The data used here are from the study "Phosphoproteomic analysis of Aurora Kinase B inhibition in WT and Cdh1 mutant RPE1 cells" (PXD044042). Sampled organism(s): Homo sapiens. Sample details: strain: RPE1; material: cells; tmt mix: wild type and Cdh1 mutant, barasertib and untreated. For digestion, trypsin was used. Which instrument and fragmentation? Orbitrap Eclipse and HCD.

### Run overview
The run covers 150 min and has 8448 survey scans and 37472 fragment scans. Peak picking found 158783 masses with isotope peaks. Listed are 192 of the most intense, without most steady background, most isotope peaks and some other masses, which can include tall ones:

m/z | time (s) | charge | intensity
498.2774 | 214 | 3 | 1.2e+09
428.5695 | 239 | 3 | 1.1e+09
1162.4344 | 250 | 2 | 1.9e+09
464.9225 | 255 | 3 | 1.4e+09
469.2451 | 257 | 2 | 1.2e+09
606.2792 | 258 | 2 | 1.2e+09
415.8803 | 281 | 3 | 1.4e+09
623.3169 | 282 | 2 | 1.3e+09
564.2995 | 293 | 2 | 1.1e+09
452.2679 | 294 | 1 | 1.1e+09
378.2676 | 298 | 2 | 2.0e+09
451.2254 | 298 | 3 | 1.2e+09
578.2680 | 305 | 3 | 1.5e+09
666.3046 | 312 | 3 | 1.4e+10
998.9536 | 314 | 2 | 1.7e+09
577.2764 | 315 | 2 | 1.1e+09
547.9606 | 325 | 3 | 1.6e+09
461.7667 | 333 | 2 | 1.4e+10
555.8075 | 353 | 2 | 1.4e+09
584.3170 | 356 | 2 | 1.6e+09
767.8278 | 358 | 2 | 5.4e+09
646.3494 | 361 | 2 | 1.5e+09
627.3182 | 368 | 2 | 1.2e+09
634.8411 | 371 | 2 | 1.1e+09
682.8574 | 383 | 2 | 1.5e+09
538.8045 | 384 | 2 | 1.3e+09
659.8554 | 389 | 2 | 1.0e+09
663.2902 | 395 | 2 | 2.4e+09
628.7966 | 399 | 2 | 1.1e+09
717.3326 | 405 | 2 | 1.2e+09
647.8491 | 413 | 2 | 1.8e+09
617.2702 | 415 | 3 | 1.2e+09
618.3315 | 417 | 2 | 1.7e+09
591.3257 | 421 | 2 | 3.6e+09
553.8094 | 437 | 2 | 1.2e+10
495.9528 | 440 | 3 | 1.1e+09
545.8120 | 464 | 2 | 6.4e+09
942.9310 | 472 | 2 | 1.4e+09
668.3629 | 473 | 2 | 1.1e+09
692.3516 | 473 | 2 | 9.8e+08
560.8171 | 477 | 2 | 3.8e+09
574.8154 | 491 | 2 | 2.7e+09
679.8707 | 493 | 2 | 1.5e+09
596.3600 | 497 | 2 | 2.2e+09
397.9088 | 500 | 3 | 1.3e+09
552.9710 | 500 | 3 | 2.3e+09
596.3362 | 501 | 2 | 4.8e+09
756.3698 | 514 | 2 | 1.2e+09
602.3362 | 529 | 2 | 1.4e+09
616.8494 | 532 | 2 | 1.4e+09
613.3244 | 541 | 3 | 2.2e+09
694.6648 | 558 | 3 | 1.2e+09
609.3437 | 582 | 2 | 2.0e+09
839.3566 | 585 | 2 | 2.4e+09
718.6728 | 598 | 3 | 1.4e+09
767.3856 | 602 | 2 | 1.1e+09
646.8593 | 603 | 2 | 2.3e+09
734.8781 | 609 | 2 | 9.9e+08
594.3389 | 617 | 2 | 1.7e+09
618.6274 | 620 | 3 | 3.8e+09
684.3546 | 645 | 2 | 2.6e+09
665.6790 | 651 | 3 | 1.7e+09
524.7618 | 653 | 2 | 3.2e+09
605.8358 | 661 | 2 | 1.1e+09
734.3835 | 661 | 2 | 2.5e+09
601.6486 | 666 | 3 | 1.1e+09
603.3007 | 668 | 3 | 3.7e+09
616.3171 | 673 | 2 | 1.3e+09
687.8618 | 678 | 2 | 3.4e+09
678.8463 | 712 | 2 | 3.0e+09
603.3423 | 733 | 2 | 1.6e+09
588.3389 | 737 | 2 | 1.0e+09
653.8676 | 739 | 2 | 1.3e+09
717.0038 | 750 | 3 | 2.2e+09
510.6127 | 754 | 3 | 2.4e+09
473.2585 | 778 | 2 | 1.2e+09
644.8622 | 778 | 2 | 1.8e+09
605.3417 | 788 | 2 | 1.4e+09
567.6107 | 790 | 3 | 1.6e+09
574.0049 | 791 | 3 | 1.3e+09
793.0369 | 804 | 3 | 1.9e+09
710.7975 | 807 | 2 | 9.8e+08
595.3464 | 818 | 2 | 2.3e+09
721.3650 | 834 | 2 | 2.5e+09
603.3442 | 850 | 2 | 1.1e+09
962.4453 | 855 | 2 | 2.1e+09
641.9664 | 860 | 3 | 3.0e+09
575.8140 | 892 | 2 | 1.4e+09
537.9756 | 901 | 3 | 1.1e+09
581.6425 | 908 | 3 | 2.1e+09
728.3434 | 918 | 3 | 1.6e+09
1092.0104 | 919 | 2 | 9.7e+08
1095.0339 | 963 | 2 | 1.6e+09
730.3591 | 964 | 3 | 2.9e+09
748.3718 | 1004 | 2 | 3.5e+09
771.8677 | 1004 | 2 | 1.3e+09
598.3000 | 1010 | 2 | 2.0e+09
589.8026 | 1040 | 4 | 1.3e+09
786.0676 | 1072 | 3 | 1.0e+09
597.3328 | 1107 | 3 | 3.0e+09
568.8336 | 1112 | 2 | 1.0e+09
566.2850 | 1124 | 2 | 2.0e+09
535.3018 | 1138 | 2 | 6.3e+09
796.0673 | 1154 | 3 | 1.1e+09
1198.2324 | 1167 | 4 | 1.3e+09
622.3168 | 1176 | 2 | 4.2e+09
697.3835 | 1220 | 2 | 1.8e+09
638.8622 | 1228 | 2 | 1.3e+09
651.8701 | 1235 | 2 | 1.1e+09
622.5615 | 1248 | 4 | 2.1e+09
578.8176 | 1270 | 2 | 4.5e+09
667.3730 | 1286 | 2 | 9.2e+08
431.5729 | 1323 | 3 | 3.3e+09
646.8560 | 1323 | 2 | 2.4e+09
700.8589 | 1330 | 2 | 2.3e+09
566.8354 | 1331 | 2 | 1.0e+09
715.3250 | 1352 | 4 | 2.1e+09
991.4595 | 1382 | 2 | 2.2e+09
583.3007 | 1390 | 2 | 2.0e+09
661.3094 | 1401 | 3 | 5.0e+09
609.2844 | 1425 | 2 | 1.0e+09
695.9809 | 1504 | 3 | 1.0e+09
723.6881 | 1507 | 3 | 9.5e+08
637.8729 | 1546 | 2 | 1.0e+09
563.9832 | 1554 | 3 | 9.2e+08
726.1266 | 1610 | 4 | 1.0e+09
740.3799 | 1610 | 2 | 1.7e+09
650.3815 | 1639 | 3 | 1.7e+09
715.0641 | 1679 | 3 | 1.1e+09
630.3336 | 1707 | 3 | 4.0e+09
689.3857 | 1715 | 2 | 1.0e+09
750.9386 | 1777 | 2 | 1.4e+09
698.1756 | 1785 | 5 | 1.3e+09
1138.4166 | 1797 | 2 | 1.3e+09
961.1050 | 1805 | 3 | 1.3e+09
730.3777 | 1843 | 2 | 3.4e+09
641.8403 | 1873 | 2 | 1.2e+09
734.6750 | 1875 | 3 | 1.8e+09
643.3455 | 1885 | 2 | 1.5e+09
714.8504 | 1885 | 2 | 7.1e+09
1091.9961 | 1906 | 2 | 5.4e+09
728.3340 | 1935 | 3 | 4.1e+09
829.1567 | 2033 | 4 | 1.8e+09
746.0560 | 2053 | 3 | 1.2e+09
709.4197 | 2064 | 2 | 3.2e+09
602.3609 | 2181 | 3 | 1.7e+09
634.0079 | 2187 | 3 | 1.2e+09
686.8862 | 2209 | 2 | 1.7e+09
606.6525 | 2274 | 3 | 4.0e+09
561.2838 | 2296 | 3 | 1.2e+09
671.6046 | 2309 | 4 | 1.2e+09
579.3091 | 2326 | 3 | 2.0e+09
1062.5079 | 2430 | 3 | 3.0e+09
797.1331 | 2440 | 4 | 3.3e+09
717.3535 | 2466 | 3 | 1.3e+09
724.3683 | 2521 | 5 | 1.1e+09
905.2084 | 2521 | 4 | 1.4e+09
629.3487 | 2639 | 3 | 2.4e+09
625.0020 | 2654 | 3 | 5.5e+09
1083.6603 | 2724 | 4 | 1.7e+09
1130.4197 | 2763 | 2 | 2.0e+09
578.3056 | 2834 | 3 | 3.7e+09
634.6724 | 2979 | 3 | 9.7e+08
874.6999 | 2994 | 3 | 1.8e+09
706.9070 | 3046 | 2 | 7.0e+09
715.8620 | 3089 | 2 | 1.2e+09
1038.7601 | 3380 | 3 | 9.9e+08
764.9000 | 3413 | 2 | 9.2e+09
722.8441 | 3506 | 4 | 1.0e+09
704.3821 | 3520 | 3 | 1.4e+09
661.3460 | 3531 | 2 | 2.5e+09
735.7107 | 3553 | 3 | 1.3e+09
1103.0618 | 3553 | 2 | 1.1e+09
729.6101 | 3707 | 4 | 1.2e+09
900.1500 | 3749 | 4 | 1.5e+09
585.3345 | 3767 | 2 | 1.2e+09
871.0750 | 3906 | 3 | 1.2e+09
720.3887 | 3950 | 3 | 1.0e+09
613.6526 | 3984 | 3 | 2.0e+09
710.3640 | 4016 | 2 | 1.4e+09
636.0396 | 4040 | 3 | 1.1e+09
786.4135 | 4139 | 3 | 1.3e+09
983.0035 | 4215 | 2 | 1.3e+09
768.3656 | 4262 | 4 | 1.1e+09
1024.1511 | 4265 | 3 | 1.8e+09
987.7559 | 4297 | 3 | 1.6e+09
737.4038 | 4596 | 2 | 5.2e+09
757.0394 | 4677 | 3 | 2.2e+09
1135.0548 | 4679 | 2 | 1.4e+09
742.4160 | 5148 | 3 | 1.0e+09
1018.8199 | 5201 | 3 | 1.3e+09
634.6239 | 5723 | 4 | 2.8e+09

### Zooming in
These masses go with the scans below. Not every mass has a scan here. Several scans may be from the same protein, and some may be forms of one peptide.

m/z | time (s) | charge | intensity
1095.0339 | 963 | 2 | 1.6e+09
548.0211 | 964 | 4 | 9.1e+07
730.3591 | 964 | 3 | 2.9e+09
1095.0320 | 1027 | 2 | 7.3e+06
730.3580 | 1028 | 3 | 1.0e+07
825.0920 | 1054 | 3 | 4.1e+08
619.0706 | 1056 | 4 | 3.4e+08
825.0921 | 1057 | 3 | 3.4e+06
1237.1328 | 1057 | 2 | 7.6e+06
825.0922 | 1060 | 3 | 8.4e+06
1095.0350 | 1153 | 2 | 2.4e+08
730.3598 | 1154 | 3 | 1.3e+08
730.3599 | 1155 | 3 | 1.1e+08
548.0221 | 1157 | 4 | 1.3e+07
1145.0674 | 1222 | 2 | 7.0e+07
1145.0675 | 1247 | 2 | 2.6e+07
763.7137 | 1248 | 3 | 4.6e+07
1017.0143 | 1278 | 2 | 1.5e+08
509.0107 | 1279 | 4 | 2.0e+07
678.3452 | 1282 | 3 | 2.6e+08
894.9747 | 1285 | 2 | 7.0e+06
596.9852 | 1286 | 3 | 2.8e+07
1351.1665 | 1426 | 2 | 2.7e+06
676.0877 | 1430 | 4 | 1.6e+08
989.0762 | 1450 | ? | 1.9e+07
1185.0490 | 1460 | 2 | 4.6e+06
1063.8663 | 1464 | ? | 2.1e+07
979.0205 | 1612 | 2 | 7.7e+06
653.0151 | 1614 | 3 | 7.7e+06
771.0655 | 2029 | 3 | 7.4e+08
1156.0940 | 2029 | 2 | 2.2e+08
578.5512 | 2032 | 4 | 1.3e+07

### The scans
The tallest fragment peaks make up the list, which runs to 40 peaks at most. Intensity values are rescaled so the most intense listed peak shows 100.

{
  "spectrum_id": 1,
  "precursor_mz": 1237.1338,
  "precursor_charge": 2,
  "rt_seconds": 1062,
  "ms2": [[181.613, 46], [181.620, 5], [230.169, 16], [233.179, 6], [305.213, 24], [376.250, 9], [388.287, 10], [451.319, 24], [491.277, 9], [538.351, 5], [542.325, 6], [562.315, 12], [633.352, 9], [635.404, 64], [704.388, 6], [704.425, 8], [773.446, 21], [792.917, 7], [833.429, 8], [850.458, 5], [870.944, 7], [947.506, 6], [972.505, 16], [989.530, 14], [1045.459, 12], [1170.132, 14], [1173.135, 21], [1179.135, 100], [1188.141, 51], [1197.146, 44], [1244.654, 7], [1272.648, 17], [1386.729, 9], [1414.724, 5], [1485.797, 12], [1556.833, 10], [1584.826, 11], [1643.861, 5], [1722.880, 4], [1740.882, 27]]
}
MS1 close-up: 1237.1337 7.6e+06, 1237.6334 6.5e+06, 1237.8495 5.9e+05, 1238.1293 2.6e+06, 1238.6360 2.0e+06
Putative IDs: {"[TMTpro]-GEAAAERPGEAAVASS[Phospho]PSK[TMTpro]": "fairly confident"}
Assigned peaks: 305.213 -> cleaved tag, 451.319 -> y1, 491.277 -> b2, 538.351 -> y2, 562.315 -> b3, 633.352 -> b4, 635.404 -> y3, 704.388 -> b5, 704.425 -> y4-98, 792.917 -> b14(2+), 833.429 -> b6, 870.944 -> b16-98(2+), 972.505 -> b7-17, 989.530 -> b7, 1188.141 -> parent-98(2+), 1244.654 -> a10, 1272.648 -> b10, 1386.729 -> a12, 1414.724 -> b12, 1556.833 -> a14, 1584.826 -> b14, 1740.882 -> b16-98

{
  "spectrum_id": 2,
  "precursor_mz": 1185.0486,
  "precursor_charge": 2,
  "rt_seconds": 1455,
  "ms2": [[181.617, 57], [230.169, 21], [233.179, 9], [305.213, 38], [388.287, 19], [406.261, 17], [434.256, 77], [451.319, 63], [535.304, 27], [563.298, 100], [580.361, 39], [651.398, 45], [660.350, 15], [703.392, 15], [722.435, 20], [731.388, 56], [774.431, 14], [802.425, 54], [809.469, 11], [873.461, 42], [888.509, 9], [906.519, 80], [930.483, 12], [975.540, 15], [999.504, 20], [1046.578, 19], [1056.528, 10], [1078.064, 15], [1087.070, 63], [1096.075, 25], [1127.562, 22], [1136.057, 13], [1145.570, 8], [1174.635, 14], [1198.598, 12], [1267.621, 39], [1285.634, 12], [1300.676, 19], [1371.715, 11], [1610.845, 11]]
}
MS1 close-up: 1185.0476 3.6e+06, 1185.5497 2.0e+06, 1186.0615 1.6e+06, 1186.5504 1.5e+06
Putative IDs: {"[TMTpro]-EEPAAAGS[Phospho]GAAS[Phospho]PSAAEK[TMTpro]": "confident"}
Assigned peaks: 305.213 -> cleaved tag, 406.261 -> a1, 434.256 -> b1, 451.319 -> y1, 535.304 -> a2, 563.298 -> b2, 580.361 -> y2, 651.398 -> y3, 660.350 -> b3, 703.392 -> a4, 722.435 -> y4, 731.388 -> b4, 774.431 -> a5, 802.425 -> b5, 809.469 -> y5, 873.461 -> b6, 888.509 -> y6-18, 906.519 -> y6, 930.483 -> b7, 975.540 -> y7-98, 999.504 -> b8-98, 1046.578 -> y8-98, 1056.528 -> b9-98, 1127.562 -> b10-98, 1136.057 -> parent-98(2+), 1174.635 -> y10-98, 1198.598 -> b11-98

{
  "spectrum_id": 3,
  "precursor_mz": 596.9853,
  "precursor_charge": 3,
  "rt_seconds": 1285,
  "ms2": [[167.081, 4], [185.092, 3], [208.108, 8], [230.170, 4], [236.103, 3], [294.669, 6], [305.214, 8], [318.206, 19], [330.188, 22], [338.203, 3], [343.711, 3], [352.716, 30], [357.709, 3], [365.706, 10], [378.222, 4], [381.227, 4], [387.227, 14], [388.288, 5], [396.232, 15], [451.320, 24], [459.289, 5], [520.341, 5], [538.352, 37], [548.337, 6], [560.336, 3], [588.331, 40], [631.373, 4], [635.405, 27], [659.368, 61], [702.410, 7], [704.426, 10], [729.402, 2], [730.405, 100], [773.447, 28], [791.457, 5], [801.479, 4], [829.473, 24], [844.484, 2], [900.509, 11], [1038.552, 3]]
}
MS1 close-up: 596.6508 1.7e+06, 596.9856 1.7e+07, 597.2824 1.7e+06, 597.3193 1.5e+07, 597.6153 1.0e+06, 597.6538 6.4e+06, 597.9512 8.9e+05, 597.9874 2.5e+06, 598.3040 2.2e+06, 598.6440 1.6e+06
Compared with scan 1, the neutral mass is about 684.32 Da lighter. Shared peaks include scan 1's y1, y2 and y3. Moved by the same mass: scan 1's b10 to 588.331 (b3 here), b12 to 730.405 (b5 here), b14 to 900.509 (b7 here).
Putative IDs: {"[TMTpro]-PGEAAVASS[Phospho]PSK[TMTpro]": "fairly confident"}
Assigned peaks: 167.081 -> int(PS-18), 185.092 -> int(PS), 305.214 -> cleaved tag, 318.206 -> y3(2+), 352.716 -> y4-98(2+), 396.232 -> y5-98(2+), 451.320 -> y1, 459.289 -> b2, 520.341 -> y2-18, 538.352 -> y2, 560.336 -> a3, 588.331 -> b3, 631.373 -> a4, 635.405 -> y3, 659.368 -> b4, 702.410 -> a5, 704.426 -> y4-98, 730.405 -> b5, 791.457 -> y5-98, 801.479 -> a6, 829.473 -> b6, 900.509 -> b7

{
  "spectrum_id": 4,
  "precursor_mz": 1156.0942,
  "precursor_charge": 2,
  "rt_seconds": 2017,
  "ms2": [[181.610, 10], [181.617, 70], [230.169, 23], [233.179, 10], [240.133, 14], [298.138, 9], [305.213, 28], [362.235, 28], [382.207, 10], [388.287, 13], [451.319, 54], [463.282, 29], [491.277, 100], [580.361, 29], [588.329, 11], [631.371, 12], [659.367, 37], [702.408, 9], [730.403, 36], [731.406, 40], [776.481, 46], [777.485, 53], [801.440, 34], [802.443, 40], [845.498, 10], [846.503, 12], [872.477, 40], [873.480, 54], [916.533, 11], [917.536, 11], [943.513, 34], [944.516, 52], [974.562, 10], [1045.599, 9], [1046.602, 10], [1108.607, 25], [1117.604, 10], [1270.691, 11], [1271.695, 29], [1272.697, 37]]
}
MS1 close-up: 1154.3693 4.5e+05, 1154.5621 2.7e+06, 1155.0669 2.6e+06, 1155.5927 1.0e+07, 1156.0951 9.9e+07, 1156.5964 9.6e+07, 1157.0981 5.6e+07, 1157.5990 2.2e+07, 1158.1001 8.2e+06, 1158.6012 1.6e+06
Putative IDs: {"[TMTpro]-GEPAAAAAPEAGAS[Phospho]PVEK[TMTpro]": "confident"}
Assigned peaks: 240.133 -> int(PAA), 298.138 -> int(EPA), 305.213 -> cleaved tag, 362.235 -> b1, 382.207 -> int(PAAAA), 451.319 -> y1, 463.282 -> a2, 491.277 -> b2, 580.361 -> y2, 588.329 -> b3, 631.371 -> a4, 659.367 -> b4, 702.408 -> a5, 730.403 -> b5, 776.481 -> y4, 801.440 -> b6, 845.498 -> y5-98, 872.477 -> b7, 916.533 -> y6-98, 917.536 -> y6-98 iso1, 943.513 -> b8, 1270.691 -> y10-98

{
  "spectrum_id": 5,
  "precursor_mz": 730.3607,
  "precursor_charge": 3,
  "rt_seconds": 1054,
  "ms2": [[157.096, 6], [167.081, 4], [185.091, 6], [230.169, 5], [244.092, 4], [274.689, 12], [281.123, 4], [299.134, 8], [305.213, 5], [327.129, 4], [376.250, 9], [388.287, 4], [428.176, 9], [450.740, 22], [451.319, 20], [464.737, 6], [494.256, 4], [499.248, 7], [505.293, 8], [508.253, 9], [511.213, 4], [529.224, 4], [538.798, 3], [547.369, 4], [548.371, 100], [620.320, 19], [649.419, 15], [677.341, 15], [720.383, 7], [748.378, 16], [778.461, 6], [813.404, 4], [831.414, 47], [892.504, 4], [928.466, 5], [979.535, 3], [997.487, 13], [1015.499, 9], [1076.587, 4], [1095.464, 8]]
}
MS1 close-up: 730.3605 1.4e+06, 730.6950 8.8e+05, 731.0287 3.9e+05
Putative IDs: {"[TMTpro]-AEDGAT[Phospho]PSPSNETPK[TMTpro]": "confident"}
Assigned peaks: 157.096 -> int(PS-28), 167.081 -> int(PS-18), 185.091 -> int(PS), 244.092 -> int(NE), 274.689 -> y2(2+), 281.123 -> int(PSN-18), 299.134 -> int(PSN), 305.213 -> cleaved tag, 376.250 -> b1, 428.176 -> int(PSNE), 451.319 -> y1, 505.293 -> b2, 529.224 -> int(PSNET), 538.798 -> y7(2+), 548.371 -> y2, 620.320 -> b3, 649.419 -> y3, 677.341 -> b4, 720.383 -> a5, 748.378 -> b5, 778.461 -> y4, 831.414 -> b6-98, 892.504 -> y5, 928.466 -> b7-98, 979.535 -> y6, 1015.499 -> b8-98, 1076.587 -> y7, 1095.464 -> b8-18

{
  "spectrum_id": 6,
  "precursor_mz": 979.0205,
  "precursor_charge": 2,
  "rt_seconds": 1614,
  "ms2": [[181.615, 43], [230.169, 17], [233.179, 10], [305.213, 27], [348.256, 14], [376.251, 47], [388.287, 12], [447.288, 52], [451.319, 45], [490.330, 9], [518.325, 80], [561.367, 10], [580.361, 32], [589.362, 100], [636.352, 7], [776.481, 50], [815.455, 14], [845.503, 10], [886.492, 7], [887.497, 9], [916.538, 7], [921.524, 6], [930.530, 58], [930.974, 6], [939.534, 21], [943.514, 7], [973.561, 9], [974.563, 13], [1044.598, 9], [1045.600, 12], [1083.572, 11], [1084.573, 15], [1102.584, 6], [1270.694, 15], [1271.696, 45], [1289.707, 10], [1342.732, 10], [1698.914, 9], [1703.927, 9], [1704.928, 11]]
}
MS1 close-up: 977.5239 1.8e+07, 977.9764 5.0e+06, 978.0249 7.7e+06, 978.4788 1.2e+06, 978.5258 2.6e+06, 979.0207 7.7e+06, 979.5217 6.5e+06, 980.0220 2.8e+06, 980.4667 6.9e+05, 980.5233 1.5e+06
Against scan 4, this peptide measures about 354.15 Da lighter. Recurring here: that scan's y1, y2 and y4. Moved by the same mass: that scan's b5 to 376.251 (b1 here), b6 to 447.288 (b2 here), b7 to 518.325 (b3 here), b8 to 589.362 (b4 here).
Putative IDs: {"[TMTpro]-AAAAPEAGAS[Phospho]PVEK[TMTpro]": "confident"}
Assigned peaks: 305.213 -> cleaved tag, 348.256 -> a1, 376.251 -> b1, 447.288 -> b2, 451.319 -> y1, 490.330 -> a3, 518.325 -> b3, 561.367 -> a4, 580.361 -> y2, 589.362 -> b4, 776.481 -> y4, 815.455 -> b6, 845.503 -> y5-98, 886.492 -> b7, 916.538 -> y6-98, 943.514 -> b8, 973.561 -> y7-98, 1044.598 -> y8-98, 1083.572 -> b10-98, 1270.694 -> y10-98

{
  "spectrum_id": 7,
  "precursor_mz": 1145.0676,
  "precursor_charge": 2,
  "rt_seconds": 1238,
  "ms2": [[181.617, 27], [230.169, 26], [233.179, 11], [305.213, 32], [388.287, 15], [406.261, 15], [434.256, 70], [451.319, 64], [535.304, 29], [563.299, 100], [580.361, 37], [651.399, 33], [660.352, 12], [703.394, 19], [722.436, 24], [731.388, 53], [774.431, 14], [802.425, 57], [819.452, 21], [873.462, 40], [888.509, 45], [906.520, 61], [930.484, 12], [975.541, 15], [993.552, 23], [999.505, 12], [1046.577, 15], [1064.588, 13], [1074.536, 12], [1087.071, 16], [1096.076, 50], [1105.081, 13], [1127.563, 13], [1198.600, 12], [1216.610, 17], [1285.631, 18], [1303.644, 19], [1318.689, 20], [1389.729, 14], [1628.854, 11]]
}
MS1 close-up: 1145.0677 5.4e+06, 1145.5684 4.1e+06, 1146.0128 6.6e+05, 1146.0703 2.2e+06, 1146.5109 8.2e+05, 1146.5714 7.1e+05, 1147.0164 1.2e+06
Compared with scan 2, the neutral mass is about 79.96 Da lighter. Recurring here: that scan's b4, b5, b6, b7, y1, y2, y3 and y4.
Putative IDs: {"[TMTpro]-EEPAAAGSGAASPS[Phospho]AAEK[TMTpro]": "tentative", "[TMTpro]-EEPAAAGSGAAS[Phospho]PSAAEK[TMTpro]": "tentative"}
Assigned peaks (first sequence): 305.213 -> cleaved tag, 406.261 -> a1, 434.256 -> b1, 451.319 -> y1, 535.304 -> a2, 563.299 -> b2, 580.361 -> y2, 651.399 -> y3, 660.352 -> b3, 703.394 -> a4, 722.436 -> y4, 731.388 -> b4, 774.431 -> a5, 802.425 -> b5, 873.462 -> b6, 888.509 -> y6-98, 930.484 -> b7, 975.541 -> y7-98, 999.505 -> b8-18, 1046.577 -> y8-98, 1074.536 -> b9, 1096.076 -> parent-98(2+), 1127.563 -> b10-18, 1198.600 -> b11-18, 1216.610 -> b11, 1285.631 -> b12-18, 1303.644 -> b12, 1318.689 -> y12-98, 1389.729 -> y13-98, 1628.854 -> y16-98

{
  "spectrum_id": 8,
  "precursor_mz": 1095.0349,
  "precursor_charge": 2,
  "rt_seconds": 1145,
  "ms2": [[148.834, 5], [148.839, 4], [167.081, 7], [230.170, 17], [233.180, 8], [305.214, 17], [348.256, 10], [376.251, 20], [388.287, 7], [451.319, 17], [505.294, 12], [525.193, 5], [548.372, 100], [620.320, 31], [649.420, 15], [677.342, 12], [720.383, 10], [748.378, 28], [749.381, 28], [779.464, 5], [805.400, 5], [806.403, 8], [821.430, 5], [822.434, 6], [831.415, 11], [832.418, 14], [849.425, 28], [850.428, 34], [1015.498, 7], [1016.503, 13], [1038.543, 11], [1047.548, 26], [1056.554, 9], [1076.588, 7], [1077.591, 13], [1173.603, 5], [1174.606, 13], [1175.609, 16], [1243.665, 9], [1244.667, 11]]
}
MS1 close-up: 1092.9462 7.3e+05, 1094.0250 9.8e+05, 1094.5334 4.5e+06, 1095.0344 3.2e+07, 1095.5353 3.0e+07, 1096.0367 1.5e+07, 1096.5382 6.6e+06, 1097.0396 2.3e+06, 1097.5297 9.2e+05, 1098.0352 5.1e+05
Same neutral mass as scan 5, at another charge, but 2 min later. A modification may sit on another residue here, which would move the fragments between the two sites. Shared peaks include that scan's b2, b3, b4, b5, y1, y2, y3 and y7.
Putative IDs: {"[TMTpro]-AEDGATPS[Phospho]PSNETPK[TMTpro]": "fairly confident"}
Assigned peaks: 305.214 -> cleaved tag, 348.256 -> a1, 376.251 -> b1, 451.319 -> y1, 505.294 -> b2, 548.372 -> y2, 620.320 -> b3, 649.420 -> y3, 677.342 -> b4, 720.383 -> a5, 748.378 -> b5, 821.430 -> a6, 831.415 -> b6-18, 849.425 -> b6, 1015.498 -> b8-98, 1076.588 -> y7

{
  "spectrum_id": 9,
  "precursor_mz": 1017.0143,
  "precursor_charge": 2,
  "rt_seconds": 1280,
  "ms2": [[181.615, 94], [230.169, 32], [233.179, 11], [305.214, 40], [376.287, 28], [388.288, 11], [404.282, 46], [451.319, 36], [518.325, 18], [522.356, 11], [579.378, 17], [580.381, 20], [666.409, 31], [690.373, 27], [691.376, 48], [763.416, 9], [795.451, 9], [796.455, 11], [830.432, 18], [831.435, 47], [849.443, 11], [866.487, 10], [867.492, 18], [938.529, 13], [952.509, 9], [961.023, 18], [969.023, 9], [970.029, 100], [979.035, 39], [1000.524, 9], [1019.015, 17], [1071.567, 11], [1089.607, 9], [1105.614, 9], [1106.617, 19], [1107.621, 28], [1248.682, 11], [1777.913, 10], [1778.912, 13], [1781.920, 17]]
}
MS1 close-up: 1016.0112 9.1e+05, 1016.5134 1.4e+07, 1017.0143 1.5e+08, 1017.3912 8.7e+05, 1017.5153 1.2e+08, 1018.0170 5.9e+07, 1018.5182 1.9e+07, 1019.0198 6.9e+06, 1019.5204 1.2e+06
Putative IDs: {"[TMTpro]-VNGDAS[Phospho]PAAAESGAK[TMTpro]": "confident"}
Assigned peaks: 305.214 -> cleaved tag, 376.287 -> a1, 404.282 -> b1, 451.319 -> y1, 518.325 -> b2, 522.356 -> y2, 579.378 -> y3, 666.409 -> y4, 690.373 -> b4, 795.451 -> y5, 830.432 -> b6-98, 866.487 -> y6, 1105.614 -> y9

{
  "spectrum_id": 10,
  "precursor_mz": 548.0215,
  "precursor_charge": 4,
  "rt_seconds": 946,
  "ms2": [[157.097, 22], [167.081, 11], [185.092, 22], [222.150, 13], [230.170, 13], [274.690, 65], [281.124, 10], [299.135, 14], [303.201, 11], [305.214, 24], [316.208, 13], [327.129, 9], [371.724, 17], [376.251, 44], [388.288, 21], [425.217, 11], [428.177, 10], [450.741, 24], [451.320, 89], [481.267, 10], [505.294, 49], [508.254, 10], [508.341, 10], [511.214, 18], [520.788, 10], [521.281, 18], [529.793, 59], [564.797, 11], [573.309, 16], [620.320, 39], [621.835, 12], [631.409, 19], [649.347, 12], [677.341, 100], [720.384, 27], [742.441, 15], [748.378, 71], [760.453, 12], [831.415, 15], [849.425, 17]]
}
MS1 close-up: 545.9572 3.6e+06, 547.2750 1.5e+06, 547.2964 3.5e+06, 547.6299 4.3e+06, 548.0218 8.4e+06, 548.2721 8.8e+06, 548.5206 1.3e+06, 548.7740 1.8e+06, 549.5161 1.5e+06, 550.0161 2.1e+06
Same neutral mass as scan 8, at another charge, but 3 min earlier. A modification may sit on another residue here, which would move the fragments between the two sites. Recurring here: that scan's b1, b2, b3, b4, b5, b6 and y1.
Putative IDs: {"[TMTpro]-AEDGATPSPSNET[Phospho]PK[TMTpro]": "fairly confident"}
Assigned peaks: 157.097 -> int(PS-28), 167.081 -> int(PS-18), 185.092 -> int(PS), 274.690 -> y2(2+), 281.124 -> int(PSN-18), 299.135 -> int(PSN), 305.214 -> cleaved tag, 316.208 -> y3-98(2+), 376.251 -> b1, 428.177 -> int(PSNE), 451.320 -> y1, 481.267 -> y6-98(2+), 505.294 -> b2, 529.793 -> y7-98(2+), 573.309 -> y8-98(2+), 620.320 -> b3, 621.835 -> y9-98(2+), 631.409 -> y3-98, 649.347 -> a4, 677.341 -> b4, 720.384 -> a5, 748.378 -> b5, 760.453 -> y4-98, 831.415 -> b6-18, 849.425 -> b6

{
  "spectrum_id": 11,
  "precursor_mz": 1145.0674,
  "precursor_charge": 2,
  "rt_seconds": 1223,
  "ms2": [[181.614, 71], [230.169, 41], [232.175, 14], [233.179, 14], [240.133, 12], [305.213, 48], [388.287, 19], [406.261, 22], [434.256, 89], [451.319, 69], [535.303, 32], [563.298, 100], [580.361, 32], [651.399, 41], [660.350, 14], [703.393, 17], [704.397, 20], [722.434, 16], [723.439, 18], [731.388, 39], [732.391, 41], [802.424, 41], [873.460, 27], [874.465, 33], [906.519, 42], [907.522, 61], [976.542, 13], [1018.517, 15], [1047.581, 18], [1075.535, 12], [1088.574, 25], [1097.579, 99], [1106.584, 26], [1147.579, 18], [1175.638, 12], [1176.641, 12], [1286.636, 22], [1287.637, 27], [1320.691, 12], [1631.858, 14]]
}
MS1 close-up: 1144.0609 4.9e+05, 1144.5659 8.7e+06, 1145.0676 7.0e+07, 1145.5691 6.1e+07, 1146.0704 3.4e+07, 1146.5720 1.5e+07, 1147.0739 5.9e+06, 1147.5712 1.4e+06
Relative to scan 2, the neutral mass is about 79.96 Da lighter. Shared peaks include that scan's b4, b5, b6, y1, y2, y3, y4 and y6.
Putative IDs: {"[TMTpro]-EEPAAAGSGAAS[Phospho]PSAAEK[TMTpro]": "leaning", "[TMTpro]-EEPAAAGS[Phospho]GAASPSAAEK[TMTpro]": "doubtful"}
Assigned peaks (first sequence): 240.133 -> int(PAA), 305.213 -> cleaved tag, 406.261 -> a1, 434.256 -> b1, 451.319 -> y1, 535.303 -> a2, 563.298 -> b2, 580.361 -> y2, 651.399 -> y3, 660.350 -> b3, 703.393 -> a4, 722.434 -> y4, 731.388 -> b4, 802.424 -> b5, 873.460 -> b6, 906.519 -> y6

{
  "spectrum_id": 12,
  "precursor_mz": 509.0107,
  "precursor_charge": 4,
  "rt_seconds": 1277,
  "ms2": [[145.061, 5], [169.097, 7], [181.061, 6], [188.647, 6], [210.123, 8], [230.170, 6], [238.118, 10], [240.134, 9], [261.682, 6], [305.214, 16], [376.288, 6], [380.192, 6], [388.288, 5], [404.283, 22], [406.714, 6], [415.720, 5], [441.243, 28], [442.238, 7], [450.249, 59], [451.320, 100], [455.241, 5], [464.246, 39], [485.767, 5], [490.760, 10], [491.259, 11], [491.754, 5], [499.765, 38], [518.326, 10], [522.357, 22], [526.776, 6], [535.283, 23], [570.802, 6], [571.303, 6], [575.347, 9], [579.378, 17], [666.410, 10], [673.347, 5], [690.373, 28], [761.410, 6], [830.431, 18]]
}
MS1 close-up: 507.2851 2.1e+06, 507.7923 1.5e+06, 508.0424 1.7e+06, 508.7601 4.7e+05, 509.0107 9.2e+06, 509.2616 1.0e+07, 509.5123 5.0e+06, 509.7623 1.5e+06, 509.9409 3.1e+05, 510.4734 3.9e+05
The same neutral mass as scan 9, in a different charge state and at about the same time. The peaks in common include scan 9's b1, b2, b4, y1, y2, y3 and y4.
Putative IDs: {"[TMTpro]-VNGDAS[Phospho]PAAAESGAK[TMTpro]": "confident"}
Assigned peaks: 145.061 -> int(SG), 169.097 -> int(PA), 240.134 -> int(PAA), 261.682 -> y2(2+), 305.214 -> cleaved tag, 376.288 -> a1, 404.283 -> b1, 451.320 -> y1, 518.326 -> b2, 522.357 -> y2, 575.347 -> b3, 579.378 -> y3, 666.410 -> y4, 673.347 -> b4-17, 690.373 -> b4, 761.410 -> b5, 830.431 -> b6-98

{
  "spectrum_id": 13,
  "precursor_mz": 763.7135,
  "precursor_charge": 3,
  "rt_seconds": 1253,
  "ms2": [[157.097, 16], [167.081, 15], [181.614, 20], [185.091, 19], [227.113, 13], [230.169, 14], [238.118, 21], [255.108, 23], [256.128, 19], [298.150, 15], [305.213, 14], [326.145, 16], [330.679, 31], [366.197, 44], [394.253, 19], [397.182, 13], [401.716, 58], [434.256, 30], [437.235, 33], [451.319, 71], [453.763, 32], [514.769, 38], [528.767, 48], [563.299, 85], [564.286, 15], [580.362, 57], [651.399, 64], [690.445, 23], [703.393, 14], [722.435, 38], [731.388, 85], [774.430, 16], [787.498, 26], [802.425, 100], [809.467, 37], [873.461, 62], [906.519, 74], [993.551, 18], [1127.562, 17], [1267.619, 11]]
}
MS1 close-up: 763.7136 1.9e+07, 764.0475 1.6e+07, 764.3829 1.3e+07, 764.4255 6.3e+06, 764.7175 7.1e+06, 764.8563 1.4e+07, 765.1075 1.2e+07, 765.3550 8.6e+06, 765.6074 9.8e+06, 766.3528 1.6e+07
Compared with scan 2, the neutral mass is about 79.96 Da lighter. Shared peaks include scan 2's b5, b6, y1, y2, y3, y4, y5 and y6.
Putative IDs: {"[TMTpro]-EEPAAAGS[Phospho]GAASPSAAEK[TMTpro]": "confident"}
Assigned peaks: 157.097 -> int(SP-28), 167.081 -> int(SP-18), 185.091 -> int(SP), 238.118 -> int(ASP-18), 256.128 -> int(ASP), 305.213 -> cleaved tag, 434.256 -> b1, 451.319 -> y1, 453.763 -> y6(2+), 563.299 -> b2, 580.362 -> y2, 651.399 -> y3, 703.393 -> a4, 722.435 -> y4, 731.388 -> b4, 774.430 -> a5, 802.425 -> b5, 809.467 -> y5, 873.461 -> b6, 906.519 -> y6, 993.551 -> y7, 1127.562 -> b10-98

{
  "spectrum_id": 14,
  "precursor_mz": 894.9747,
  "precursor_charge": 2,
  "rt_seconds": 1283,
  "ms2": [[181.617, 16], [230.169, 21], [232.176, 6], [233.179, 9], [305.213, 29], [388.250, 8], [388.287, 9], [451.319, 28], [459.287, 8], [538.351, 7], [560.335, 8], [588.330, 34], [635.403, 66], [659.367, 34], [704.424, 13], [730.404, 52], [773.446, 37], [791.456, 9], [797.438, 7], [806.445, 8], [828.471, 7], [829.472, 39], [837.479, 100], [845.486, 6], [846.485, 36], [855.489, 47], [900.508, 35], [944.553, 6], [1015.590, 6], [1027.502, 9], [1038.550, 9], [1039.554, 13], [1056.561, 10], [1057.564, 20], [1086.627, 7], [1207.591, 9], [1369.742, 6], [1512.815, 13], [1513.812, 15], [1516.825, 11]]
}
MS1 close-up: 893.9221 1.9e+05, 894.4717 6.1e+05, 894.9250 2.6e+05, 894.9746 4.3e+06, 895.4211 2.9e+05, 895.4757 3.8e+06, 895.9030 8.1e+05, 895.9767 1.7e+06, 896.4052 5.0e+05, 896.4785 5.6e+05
Same neutral mass as scan 3, at another charge and at about the same time. The peaks in common include scan 3's b3, b4, b5, b6, b7, y1, y2 and y3.
Putative IDs: {"[TMTpro]-PGEAAVASS[Phospho]PSK[TMTpro]": "fairly confident"}
Assigned peaks: 305.213 -> cleaved tag, 451.319 -> y1, 459.287 -> b2, 538.351 -> y2, 560.335 -> a3, 588.330 -> b3, 635.403 -> y3, 659.367 -> b4, 704.424 -> y4-98, 730.404 -> b5, 791.456 -> y5-98, 829.472 -> b6, 900.508 -> b7, 1056.561 -> b9-98

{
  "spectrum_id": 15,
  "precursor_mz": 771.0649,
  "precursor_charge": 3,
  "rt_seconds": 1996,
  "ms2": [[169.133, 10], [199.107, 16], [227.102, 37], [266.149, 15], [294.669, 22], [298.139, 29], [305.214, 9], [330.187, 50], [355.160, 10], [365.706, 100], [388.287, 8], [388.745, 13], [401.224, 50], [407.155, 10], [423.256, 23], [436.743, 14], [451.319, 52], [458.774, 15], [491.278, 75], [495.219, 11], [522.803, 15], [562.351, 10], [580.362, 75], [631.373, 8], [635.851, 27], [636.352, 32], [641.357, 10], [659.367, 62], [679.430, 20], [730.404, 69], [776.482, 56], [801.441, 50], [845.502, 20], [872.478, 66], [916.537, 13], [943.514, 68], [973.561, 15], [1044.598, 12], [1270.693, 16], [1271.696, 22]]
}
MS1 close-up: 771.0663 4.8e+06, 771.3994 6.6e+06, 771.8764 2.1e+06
The same neutral mass as scan 4, at another charge and at about the same time. Recurring here: scan 4's b4, b5, b6, b7, b8, y1, y2 and y4.
Putative IDs: {"[TMTpro]-GEPAAAAAPEAGAS[Phospho]PVEK[TMTpro]": "confident"}
Assigned peaks: 199.107 -> int(EP-28), 227.102 -> int(EP), 298.139 -> int(EPA), 305.214 -> cleaved tag, 355.160 -> int(PEAG), 388.745 -> y4(2+), 423.256 -> y5-98(2+), 451.319 -> y1, 458.774 -> y6-98(2+), 491.278 -> b2, 522.803 -> y8-98(2+), 562.351 -> y2-18, 580.362 -> y2, 631.373 -> a4, 635.851 -> y10-98(2+), 636.352 -> y10-98(2+) iso1, 641.357 -> b4-18, 659.367 -> b4, 679.430 -> y3, 730.404 -> b5, 776.482 -> y4, 801.441 -> b6, 845.502 -> y5-98, 872.478 -> b7, 916.537 -> y6-98, 943.514 -> b8, 973.561 -> y7-98, 1044.598 -> y8-98, 1270.693 -> y10-98, 1271.696 -> y10-98 iso1

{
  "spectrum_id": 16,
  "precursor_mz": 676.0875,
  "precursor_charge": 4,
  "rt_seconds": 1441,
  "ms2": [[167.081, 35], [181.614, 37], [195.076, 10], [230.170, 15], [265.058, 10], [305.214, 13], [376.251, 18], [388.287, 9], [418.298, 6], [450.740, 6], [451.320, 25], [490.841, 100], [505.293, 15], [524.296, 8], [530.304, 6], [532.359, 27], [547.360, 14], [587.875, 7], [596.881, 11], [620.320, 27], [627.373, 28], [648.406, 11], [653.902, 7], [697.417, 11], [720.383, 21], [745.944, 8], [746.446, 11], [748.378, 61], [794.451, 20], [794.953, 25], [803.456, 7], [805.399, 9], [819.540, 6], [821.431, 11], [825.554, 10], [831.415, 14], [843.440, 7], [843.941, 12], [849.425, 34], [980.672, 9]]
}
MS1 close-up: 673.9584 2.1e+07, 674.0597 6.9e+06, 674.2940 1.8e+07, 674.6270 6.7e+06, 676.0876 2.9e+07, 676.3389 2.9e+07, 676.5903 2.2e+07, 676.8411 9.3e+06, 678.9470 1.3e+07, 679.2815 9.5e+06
Compared with scan 5, this peptide measures about 512.26 Da heavier. Recurring here: scan 5's b1, b2, b3, b5 and y1.
Putative IDs: {"[TMTpro]-AEDGATPS[Phospho]PSNET[Phospho]PK[TMTpro]K[TMTpro]": "fairly confident"}
Assigned peaks: 265.058 -> int(PS[Phospho]), 305.214 -> cleaved tag, 376.251 -> b1, 451.320 -> y1, 490.841 -> y3(2+), 505.293 -> b2, 532.359 -> y4-98(2+), 596.881 -> y5-98(2+), 620.320 -> b3, 653.902 -> y6-98(2+), 697.417 -> y7-98(2+), 720.383 -> a5, 745.944 -> y8-98(2+), 746.446 -> y8-98(2+) iso1, 748.378 -> b5, 821.431 -> a6, 831.415 -> b6-18, 849.425 -> b6, 980.672 -> y3

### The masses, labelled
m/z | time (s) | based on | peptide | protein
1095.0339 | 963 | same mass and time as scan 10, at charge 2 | [TMTpro]-AEDGATPSPSNET[Phospho]PK[TMTpro] | MARCKS
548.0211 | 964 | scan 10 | [TMTpro]-AEDGATPSPSNET[Phospho]PK[TMTpro] | MARCKS
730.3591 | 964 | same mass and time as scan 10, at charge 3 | [TMTpro]-AEDGATPSPSNET[Phospho]PK[TMTpro] | MARCKS
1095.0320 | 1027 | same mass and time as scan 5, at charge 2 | [TMTpro]-AEDGAT[Phospho]PSPSNETPK[TMTpro] | MARCKS
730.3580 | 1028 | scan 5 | [TMTpro]-AEDGAT[Phospho]PSPSNETPK[TMTpro] | MARCKS
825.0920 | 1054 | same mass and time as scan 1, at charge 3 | [TMTpro]-GEAAAERPGEAAVASS[Phospho]PSK[TMTpro] | MARCKS
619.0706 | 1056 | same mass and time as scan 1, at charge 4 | [TMTpro]-GEAAAERPGEAAVASS[Phospho]PSK[TMTpro] | MARCKS
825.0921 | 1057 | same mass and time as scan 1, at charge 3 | [TMTpro]-GEAAAERPGEAAVASS[Phospho]PSK[TMTpro] | MARCKS
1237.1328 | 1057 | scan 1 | [TMTpro]-GEAAAERPGEAAVASS[Phospho]PSK[TMTpro] | MARCKS
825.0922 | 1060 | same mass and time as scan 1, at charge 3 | [TMTpro]-GEAAAERPGEAAVASS[Phospho]PSK[TMTpro] | MARCKS
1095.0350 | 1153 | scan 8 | [TMTpro]-AEDGATPS[Phospho]PSNETPK[TMTpro] | MARCKS
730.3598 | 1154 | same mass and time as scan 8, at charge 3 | [TMTpro]-AEDGATPS[Phospho]PSNETPK[TMTpro] | MARCKS
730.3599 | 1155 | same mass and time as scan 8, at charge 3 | [TMTpro]-AEDGATPS[Phospho]PSNETPK[TMTpro] | MARCKS
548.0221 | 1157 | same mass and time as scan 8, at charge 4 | [TMTpro]-AEDGATPS[Phospho]PSNETPK[TMTpro] | MARCKS
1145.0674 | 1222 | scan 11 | [TMTpro]-EEPAAAGSGAAS[Phospho]PSAAEK[TMTpro] (site uncertain) | MARCKS
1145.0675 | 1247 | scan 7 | [TMTpro]-EEPAAAGSGAASPS[Phospho]AAEK[TMTpro] (site uncertain) | MARCKS
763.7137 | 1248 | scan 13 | [TMTpro]-EEPAAAGS[Phospho]GAASPSAAEK[TMTpro] | MARCKS
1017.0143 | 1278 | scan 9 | [TMTpro]-VNGDAS[Phospho]PAAAESGAK[TMTpro] | MARCKS
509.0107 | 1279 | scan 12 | [TMTpro]-VNGDAS[Phospho]PAAAESGAK[TMTpro] | MARCKS
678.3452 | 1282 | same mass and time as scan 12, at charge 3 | [TMTpro]-VNGDAS[Phospho]PAAAESGAK[TMTpro] | MARCKS
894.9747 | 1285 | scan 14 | [TMTpro]-PGEAAVASS[Phospho]PSK[TMTpro] | MARCKS
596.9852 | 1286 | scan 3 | [TMTpro]-PGEAAVASS[Phospho]PSK[TMTpro] | MARCKS
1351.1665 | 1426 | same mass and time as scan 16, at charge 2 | [TMTpro]-AEDGATPS[Phospho]PSNET[Phospho]PK[TMTpro]K[TMTpro] | MARCKS
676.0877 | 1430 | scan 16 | [TMTpro]-AEDGATPS[Phospho]PSNET[Phospho]PK[TMTpro]K[TMTpro] | MARCKS
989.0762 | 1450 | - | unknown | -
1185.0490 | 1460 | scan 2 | [TMTpro]-EEPAAAGS[Phospho]GAAS[Phospho]PSAAEK[TMTpro] | MARCKS
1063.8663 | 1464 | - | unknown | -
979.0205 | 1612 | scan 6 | [TMTpro]-AAAAPEAGAS[Phospho]PVEK[TMTpro] | MARCKS
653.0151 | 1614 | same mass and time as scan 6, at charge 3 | [TMTpro]-AAAAPEAGAS[Phospho]PVEK[TMTpro] | MARCKS
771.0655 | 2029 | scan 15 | [TMTpro]-GEPAAAAAPEAGAS[Phospho]PVEK[TMTpro] | MARCKS
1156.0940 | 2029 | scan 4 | [TMTpro]-GEPAAAAAPEAGAS[Phospho]PVEK[TMTpro] | MARCKS
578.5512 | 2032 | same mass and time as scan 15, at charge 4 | [TMTpro]-GEPAAAAAPEAGAS[Phospho]PVEK[TMTpro] | MARCKS

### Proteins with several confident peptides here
- Scans 1, 2, 3, 4, 5, 6, 7, 8, 9, 10, 11, 12, 13, 14, 15 and 16: 8 peptides of Myristoylated alanine-rich C-kinase substrate (MARCKS, P29966). These scans cover residues 12-30, 41-55, 70-105 and 138-153 of its 332 residues.